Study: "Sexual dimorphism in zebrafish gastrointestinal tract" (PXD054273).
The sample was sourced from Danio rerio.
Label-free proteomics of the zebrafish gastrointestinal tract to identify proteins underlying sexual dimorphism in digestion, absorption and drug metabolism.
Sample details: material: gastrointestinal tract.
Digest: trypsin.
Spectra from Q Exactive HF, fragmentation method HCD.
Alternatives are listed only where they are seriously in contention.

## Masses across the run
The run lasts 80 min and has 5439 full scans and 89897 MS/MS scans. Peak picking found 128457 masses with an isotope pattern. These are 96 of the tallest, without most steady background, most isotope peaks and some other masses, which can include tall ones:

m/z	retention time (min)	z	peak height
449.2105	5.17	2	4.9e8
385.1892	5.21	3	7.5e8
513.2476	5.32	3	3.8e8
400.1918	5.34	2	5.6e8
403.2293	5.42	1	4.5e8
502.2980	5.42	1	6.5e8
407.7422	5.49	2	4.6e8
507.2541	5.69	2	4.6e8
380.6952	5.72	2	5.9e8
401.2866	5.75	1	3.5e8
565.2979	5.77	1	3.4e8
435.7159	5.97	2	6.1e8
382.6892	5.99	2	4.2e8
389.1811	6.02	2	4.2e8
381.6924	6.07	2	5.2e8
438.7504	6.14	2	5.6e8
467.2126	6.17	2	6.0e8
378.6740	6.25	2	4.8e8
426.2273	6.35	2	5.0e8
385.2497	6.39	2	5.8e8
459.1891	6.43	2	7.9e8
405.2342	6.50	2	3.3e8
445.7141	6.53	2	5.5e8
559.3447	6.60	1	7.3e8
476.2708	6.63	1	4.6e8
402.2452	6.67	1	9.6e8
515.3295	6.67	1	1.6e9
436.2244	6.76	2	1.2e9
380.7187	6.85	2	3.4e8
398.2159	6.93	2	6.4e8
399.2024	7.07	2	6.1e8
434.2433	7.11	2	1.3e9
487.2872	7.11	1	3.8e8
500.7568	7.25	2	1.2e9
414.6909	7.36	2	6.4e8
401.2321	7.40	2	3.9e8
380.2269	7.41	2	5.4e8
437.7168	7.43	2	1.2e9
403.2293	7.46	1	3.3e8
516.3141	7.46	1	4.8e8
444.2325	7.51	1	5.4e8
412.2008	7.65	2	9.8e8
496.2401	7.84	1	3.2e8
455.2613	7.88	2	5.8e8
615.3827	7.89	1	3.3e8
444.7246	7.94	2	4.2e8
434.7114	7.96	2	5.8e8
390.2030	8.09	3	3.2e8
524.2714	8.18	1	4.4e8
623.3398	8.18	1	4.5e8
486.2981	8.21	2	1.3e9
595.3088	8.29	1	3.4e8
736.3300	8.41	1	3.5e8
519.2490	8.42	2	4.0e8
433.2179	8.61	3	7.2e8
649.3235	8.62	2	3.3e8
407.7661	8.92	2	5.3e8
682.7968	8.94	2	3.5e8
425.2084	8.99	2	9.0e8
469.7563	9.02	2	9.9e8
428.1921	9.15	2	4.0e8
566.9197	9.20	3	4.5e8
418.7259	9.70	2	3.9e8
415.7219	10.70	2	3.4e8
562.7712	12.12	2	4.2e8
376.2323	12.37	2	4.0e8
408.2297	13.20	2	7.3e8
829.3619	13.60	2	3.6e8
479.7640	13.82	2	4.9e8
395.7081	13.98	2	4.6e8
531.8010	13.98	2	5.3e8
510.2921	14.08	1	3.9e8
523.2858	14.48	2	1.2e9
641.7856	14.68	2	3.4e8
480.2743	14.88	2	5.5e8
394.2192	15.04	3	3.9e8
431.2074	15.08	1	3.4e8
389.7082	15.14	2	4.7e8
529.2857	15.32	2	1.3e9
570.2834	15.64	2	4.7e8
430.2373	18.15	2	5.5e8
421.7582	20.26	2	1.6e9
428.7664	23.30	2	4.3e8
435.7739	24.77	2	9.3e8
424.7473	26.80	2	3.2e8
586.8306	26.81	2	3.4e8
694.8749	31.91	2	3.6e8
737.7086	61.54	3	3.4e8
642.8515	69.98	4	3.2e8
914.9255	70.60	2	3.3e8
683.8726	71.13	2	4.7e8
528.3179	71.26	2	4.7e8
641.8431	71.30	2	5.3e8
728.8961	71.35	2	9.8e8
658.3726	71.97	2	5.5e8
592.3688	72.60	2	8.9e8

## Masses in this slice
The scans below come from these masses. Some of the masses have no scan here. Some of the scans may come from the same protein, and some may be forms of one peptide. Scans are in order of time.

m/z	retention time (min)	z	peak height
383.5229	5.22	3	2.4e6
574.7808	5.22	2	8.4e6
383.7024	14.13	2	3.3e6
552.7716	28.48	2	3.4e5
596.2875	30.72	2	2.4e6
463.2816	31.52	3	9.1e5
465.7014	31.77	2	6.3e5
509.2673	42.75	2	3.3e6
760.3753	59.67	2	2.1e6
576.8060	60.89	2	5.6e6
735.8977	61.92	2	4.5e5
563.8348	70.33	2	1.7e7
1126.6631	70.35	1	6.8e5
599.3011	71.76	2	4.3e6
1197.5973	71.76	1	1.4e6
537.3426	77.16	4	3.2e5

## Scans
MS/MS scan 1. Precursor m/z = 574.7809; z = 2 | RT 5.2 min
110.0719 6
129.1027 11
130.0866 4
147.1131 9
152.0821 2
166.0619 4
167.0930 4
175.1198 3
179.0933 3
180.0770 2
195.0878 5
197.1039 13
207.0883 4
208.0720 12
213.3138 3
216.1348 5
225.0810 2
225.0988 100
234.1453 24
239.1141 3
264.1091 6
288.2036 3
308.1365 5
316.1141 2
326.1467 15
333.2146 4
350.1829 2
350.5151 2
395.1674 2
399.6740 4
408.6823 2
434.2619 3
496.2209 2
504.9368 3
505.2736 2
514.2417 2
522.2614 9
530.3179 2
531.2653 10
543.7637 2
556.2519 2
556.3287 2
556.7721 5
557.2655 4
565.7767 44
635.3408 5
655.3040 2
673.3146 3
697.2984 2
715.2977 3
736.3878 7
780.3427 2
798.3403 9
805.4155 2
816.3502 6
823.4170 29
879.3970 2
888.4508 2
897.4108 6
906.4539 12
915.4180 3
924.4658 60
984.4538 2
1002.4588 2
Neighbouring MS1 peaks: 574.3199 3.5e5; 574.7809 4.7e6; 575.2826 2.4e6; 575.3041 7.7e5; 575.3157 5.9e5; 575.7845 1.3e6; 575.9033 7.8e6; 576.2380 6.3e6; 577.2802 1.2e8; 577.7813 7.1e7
Ranking:
1. SHTSTSNTVSK (0.99)
Labelled peaks:
ion	m/z
immonium H	110.07
y1-H2O	129.10
y1-NH3	130.09
y1	147.11
a2	197.10
b2-H2O	207.09
y2-H2O	216.13
b2	225.10
y2	234.15
internal HT	239.11
b3-H2O	308.14
b3	326.15
y3	333.21
b4-H2O	395.17
b8-H2O^2	399.67
b8^2	408.68
y4	434.26
b5-H2O	496.22
y10-H2O^2	522.26
y10^2	531.27
prec-H2O^2	565.78
y6	635.34
b7-H2O	697.30
b7	715.30
y7	736.39
b8-H2O	798.34
b8	816.35
y8	823.42
b9-H2O	897.41
y9-H2O	906.45
b9	915.42
y9	924.47
b10	1002.46

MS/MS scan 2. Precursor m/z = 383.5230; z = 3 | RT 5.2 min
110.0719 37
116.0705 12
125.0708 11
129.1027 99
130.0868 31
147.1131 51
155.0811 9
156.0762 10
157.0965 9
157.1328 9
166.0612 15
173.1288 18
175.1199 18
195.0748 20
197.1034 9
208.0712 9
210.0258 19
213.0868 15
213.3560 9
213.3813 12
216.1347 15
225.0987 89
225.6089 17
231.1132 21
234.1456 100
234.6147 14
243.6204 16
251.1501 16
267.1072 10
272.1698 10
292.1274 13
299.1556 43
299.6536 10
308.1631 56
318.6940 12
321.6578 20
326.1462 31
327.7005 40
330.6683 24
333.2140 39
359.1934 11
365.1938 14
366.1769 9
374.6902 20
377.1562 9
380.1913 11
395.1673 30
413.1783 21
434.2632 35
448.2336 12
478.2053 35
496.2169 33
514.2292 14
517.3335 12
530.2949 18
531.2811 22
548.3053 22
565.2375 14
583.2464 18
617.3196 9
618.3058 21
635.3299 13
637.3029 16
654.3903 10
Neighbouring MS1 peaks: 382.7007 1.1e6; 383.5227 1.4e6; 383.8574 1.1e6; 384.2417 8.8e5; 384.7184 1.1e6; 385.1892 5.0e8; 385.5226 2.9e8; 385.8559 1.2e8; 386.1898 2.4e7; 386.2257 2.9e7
The same neutral mass as scan 1, at another charge and at about the same time. Shared peaks include scan 1's b2, b3, y1, y2, y3 and y4.
Ranking:
1. SHTSTSNTVSK (0.99)
Labelled peaks:
ion	m/z
immonium H	110.07
y1-H2O	129.10
y1-NH3	130.09
y1	147.11
a2	197.10
y2-H2O	216.13
b2	225.10
y2	234.15
b6-H2O^2	292.13
b3	326.15
y3	333.21
b4-H2O	395.17
b4	413.18
y4	434.26
b5-H2O	496.22
b5	514.23
y5-H2O	530.29
y5-NH3	531.28
y5	548.31
b6-H2O	583.25
y6-NH3	618.31

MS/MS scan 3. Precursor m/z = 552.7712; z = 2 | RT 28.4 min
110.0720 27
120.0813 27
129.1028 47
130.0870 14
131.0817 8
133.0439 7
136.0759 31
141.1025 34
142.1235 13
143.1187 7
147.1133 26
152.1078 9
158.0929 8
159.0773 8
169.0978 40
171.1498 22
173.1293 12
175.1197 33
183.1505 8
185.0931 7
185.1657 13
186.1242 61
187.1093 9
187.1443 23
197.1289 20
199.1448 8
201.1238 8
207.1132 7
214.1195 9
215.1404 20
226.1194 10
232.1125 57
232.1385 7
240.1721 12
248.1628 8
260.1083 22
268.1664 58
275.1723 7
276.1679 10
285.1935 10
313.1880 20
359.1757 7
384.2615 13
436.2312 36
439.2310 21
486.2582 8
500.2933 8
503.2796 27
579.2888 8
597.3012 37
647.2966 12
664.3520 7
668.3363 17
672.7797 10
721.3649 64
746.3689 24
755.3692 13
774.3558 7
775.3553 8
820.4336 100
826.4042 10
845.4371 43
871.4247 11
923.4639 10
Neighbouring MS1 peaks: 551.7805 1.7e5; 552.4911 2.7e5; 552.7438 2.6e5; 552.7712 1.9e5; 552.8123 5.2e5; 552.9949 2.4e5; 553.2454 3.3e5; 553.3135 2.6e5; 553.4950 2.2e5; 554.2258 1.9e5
Ranking:
1. C[Carbamidomethyl]VVVDDIER (0.60)
Labelled peaks:
ion	m/z
a1	133.04
y1-NH3	158.09
y1	175.12
a2	232.11
b2	260.11
b3	359.18
y5	647.30
y6	746.37
y7	845.44

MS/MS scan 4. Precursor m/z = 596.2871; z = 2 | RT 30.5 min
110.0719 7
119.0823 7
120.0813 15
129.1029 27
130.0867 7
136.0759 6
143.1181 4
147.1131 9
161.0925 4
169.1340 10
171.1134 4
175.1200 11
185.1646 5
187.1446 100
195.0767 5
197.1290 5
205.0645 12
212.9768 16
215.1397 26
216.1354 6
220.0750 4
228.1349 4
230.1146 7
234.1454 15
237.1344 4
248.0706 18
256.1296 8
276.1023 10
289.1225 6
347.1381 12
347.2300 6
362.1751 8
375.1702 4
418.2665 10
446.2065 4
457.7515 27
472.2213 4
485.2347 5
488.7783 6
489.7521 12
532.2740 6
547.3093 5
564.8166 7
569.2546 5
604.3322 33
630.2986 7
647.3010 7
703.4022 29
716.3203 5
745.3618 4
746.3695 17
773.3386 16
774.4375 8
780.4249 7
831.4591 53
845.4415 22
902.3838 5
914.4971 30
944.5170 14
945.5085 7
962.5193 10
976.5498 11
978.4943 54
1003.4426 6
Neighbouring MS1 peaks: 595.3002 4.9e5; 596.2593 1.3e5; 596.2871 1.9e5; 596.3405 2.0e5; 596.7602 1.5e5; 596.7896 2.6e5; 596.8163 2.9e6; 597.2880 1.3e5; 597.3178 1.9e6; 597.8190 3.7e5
Ranking:
1. SC[Carbamidomethyl]VVVDDIER (0.90)
Labelled peaks:
ion	m/z
y1	175.12
a2	220.08
b2	248.07
b3	347.14
b4	446.21
y4	532.27
y5	647.30
y6	746.37
y7	845.44
y8	944.52

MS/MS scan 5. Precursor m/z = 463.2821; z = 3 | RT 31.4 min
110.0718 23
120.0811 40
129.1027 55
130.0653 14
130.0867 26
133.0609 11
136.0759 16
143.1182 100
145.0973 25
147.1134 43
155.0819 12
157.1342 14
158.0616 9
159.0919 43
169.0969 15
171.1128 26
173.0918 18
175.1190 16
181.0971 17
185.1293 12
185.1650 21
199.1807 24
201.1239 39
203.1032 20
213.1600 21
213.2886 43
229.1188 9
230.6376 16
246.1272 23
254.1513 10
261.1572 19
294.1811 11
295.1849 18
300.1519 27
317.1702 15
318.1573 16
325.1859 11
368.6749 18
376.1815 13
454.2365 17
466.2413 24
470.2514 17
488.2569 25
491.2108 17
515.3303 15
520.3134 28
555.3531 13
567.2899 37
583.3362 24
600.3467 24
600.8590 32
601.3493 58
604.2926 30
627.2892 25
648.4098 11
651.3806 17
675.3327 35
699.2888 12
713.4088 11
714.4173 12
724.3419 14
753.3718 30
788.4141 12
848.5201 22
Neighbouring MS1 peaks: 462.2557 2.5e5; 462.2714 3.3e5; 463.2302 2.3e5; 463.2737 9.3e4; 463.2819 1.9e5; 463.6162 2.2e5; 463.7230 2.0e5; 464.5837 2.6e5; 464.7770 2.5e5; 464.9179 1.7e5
Ranking:
1. AVQAGLTVKPYIK (0.90)
Labelled peaks:
ion	m/z
y1-H2O	129.10
y1-NH3	130.09
immonium Y	136.08
a2	143.12
y1	147.11
b2	171.11
y4	520.31
y11-NH3^2	600.86
y5	648.41
y7	848.52

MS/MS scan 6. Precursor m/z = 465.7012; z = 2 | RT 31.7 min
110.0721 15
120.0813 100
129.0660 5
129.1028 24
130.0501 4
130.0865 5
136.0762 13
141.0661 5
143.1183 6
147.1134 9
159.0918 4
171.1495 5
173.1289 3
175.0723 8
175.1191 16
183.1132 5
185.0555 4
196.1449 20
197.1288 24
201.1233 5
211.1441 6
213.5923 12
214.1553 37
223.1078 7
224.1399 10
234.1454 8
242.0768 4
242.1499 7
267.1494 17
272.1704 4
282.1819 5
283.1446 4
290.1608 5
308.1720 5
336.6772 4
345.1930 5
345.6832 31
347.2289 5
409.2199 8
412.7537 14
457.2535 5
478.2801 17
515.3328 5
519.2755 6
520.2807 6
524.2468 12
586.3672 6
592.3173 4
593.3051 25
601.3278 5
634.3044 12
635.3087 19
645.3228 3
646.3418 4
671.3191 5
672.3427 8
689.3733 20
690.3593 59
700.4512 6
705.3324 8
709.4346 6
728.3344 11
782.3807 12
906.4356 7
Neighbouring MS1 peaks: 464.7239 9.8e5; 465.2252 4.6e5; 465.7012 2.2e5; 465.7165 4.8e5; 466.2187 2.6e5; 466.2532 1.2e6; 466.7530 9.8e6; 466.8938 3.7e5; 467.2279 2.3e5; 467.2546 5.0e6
Ranking:
1. DSGFDFSR (0.99)
Labelled peaks:
ion	m/z
immonium F	120.08
a2	175.07
y1	175.12
b2-H2O	185.06
b3-H2O	242.08
y3	409.22
y4	524.25
y5	671.32
y6	728.33

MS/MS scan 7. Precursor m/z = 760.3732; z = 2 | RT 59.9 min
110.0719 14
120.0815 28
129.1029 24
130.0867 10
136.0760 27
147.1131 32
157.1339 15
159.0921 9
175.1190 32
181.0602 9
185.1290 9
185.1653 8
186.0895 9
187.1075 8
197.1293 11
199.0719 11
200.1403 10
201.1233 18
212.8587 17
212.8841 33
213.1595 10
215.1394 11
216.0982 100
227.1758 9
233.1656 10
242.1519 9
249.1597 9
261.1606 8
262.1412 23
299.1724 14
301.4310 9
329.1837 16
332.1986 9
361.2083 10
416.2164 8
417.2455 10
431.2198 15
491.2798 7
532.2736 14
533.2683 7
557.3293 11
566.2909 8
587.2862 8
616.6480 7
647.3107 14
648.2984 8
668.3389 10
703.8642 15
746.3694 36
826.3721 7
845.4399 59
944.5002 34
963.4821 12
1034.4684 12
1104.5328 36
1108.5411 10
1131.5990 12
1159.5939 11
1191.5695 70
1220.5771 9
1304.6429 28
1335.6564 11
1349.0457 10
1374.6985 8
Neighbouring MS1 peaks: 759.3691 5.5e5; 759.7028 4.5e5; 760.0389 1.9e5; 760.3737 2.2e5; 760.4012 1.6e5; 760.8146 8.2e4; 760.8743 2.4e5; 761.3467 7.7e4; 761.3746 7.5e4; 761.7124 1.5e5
Against scan 4, the neutral mass is about 328.17 Da heavier. Recurring here: that scan's y1, y4, y5, y6, y7 and y8.
Ranking:
1. SQLSC[Carbamidomethyl]VVVDDIER (0.99)
Labelled peaks:
ion	m/z
y1	175.12
b2-NH3	199.07
internal LS	201.12
b2	216.10
internal QL	242.15
b3	329.18
b4	416.22
y3	417.25
y4	532.27
y10-H2O^2	587.29
y5	647.31
y6	746.37
y7	845.44
y8	944.50
y9	1104.53
y10	1191.57
y11	1304.64

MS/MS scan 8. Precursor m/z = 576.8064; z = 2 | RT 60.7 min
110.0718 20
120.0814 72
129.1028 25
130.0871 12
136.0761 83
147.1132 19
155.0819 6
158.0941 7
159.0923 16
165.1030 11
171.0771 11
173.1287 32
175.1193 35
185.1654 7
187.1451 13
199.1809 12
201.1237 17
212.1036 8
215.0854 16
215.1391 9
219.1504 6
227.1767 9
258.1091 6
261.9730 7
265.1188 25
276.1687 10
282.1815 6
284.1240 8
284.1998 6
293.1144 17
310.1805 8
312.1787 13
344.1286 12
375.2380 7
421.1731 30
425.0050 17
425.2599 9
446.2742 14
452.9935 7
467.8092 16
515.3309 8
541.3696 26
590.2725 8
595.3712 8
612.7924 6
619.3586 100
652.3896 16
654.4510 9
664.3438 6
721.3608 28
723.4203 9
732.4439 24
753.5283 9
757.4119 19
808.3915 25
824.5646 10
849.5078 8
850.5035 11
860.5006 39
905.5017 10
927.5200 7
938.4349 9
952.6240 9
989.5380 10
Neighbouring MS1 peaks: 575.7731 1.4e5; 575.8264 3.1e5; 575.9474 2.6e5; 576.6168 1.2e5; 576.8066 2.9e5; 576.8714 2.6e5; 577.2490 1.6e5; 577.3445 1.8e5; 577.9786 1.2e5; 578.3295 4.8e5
Ranking:
1. YEQLPFSIR (0.99)
Labelled peaks:
ion	m/z
immonium F	120.08
immonium Y	136.08
y1-NH3	158.09
internal SI-CO	173.13
y1	175.12
internal SI	201.12
internal EQ	258.11
a2	265.12
b2	293.11
y5^2	310.18
y3	375.24
b3	421.17
y5	619.36
y6	732.44
y7	860.50
y8	989.54

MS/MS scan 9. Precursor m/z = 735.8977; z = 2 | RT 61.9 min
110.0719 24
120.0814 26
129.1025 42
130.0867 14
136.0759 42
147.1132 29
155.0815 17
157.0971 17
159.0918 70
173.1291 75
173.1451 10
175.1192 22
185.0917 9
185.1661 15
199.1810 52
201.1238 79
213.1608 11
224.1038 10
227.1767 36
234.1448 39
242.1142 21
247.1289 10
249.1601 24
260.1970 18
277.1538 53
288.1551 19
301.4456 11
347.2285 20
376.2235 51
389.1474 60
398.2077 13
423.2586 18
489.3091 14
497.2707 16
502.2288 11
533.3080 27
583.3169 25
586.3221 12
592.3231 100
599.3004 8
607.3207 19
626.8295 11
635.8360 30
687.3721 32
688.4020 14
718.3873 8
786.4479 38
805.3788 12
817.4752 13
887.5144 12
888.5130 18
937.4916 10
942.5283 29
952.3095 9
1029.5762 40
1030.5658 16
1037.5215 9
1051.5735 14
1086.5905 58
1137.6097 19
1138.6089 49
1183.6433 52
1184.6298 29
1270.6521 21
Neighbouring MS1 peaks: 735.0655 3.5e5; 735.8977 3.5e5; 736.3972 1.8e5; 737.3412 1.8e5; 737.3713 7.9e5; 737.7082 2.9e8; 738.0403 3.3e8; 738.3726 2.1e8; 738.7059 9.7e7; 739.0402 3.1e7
Ranking:
1. SLSPGSGVVTYYLK (0.99)
Labelled peaks:
ion	m/z
y1-H2O	129.10
y1-NH3	130.09
immonium Y	136.08
y1	147.11
internal PG	155.08
internal GV	157.10
a2	173.13
internal SP	185.09
b2	201.12
internal SPG-H2O	224.10
internal SPG	242.11
internal YL-CO	249.16
y2	260.20
internal YL	277.15
b3	288.16
y3	423.26
internal PGSGVV	497.27
y11-H2O^2	583.32
y4	586.32
y11^2	592.32
y12-H2O^2	626.83
y12^2	635.84
y5	687.37
y6	786.45
y8	942.53
y9	1029.58
y10	1086.59
y11	1183.64
y12	1270.65

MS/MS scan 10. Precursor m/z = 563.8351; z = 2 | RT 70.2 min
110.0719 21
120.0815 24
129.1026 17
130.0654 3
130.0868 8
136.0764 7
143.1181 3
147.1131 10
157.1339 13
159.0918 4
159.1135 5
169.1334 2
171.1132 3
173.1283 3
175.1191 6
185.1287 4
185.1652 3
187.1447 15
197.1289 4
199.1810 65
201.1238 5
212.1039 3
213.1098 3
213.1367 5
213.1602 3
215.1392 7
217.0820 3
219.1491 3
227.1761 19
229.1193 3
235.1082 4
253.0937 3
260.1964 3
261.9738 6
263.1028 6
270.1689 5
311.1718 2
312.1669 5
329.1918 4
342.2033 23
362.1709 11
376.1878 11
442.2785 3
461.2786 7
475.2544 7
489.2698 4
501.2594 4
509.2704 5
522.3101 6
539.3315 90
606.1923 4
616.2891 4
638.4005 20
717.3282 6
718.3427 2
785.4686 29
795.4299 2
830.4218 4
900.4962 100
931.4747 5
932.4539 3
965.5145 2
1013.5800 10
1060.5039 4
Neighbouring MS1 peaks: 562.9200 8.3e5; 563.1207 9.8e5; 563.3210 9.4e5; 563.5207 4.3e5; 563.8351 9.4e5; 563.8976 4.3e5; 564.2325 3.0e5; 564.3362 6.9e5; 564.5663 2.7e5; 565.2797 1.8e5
Ranking:
1. LLDFVPIGPR (0.99)
Labelled peaks:
ion	m/z
immonium F	120.08
internal IG-CO	143.12
internal VP-CO	169.13
internal IG	171.11
y1	175.12
internal VP	197.13
a2	199.18
internal LD-CO	201.12
b2	227.18
internal LD	229.12
internal DF-CO	235.11
internal DF	263.10
y5^2	270.17
y3-NH3	312.17
y3	329.19
b3	342.20
internal DFV	362.17
internal LDF	376.19
y4	442.28
a4	461.28
internal LDFV	475.25
b4	489.27
y5-NH3	522.31
y5	539.33
y6	638.40
y7	785.47
y8	900.50
y9	1013.58

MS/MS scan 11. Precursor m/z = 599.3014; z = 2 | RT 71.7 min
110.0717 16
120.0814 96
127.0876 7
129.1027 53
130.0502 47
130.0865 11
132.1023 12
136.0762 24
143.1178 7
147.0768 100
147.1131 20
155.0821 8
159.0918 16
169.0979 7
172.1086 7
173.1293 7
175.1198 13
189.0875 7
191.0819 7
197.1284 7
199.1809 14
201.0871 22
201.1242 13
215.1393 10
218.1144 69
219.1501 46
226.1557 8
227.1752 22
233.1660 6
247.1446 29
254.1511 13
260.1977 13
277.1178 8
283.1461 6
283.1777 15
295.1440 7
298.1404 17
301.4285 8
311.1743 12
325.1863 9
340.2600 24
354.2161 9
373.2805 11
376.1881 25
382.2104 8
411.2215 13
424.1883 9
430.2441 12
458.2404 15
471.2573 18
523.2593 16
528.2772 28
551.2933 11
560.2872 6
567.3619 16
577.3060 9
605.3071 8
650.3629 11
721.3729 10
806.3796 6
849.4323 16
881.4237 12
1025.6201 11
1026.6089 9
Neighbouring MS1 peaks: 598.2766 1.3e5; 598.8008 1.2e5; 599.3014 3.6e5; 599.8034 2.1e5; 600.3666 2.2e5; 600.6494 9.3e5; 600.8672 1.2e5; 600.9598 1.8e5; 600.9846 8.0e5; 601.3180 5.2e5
Ranking:
1. FVEFFGPGVAQ (0.99)
Labelled peaks:
ion	m/z
immonium F	120.08
internal GP-CO	127.09
y1-NH3	130.05
y1	147.08
internal GP	155.08
y2-NH3	201.09
y2	218.11
a2	219.15
b2	247.14
internal PGV	254.15
internal EF	277.12
internal FF	295.14
internal GPGV	311.17
internal PGVA	325.19
b3	376.19
internal EFF	424.19
y5	471.26
b4	523.26
y6	528.28
b8	881.42

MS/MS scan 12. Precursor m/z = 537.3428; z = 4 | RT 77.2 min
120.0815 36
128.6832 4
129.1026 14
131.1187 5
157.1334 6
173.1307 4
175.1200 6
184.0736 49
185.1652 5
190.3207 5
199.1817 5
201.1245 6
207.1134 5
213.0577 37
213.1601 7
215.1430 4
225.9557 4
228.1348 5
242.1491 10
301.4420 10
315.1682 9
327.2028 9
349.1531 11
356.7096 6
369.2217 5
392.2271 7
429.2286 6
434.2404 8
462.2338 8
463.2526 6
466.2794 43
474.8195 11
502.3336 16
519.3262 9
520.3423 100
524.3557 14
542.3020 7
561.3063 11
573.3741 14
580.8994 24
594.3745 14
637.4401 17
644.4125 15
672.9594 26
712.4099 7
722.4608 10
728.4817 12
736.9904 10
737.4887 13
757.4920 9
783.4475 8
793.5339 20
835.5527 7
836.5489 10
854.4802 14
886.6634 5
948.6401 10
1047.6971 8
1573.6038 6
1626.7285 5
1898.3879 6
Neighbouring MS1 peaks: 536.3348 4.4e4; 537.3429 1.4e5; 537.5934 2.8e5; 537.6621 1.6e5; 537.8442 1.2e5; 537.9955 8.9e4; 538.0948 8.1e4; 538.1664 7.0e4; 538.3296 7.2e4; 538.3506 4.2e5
Ranking:
1. FSNLVLQALLVLLKKPPPR (0.99)
Labelled peaks:
ion	m/z
immonium F	120.08
y1	175.12
a2	207.11
internal SNL	315.17
internal NLV	327.20
b3	349.15
y3	369.22
a4	434.24
b4	462.23
y4	466.28
y8^2	474.82
y9^2	524.36
b5	561.31
y10^2	580.90
y5	594.37
y11^2	637.44
y12^2	672.96
y6	722.46
y13-NH3^2	728.48
y13^2	736.99
y13^2 13C	737.49
y14^2	793.53
y7	835.55
y8	948.64
y9	1047.70

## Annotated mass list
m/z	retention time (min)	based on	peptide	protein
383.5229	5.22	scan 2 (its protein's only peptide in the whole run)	SHTSTSNTVSK	cavin2b (rests on one peptide)
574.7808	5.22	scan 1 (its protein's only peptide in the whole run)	SHTSTSNTVSK	cavin2b (rests on one peptide)
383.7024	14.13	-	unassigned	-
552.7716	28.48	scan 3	C[Carbamidomethyl]VVVDDIER (uncertain)	nsfb, if the peptide is right
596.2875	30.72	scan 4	SC[Carbamidomethyl]VVVDDIER	nsfb
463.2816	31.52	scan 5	AVQAGLTVKPYIK	aco1
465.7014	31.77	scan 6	DSGFDFSR	xylb
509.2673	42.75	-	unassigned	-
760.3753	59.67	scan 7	SQLSC[Carbamidomethyl]VVVDDIER	nsfb
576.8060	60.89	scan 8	YEQLPFSIR	aco1
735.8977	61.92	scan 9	SLSPGSGVVTYYLK	aco1
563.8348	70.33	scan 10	LLDFVPIGPR	nsfb
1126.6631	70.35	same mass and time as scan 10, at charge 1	LLDFVPIGPR	nsfb
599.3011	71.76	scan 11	FVEFFGPGVAQ	aco1
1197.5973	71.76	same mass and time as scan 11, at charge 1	FVEFFGPGVAQ	aco1
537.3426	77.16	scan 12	FSNLVLQALLVLLKKPPPR	nsfb

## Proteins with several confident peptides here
- Scans 4, 7, 10 and 12: 4 peptides of N-ethylmaleimide-sensitive factor b isoform X1 (nsfb, A0ACD6B677). These scans cover residues 595-636 of its 747 residues. Scan 3 may belong here too.
- Scans 5, 8, 9 and 11: 4 peptides of Cytoplasmic aconitate hydratase (aco1, F1QM42). These scans cover residues 32-40, 277-287, 456-468 and 470-483 of its 890 residues.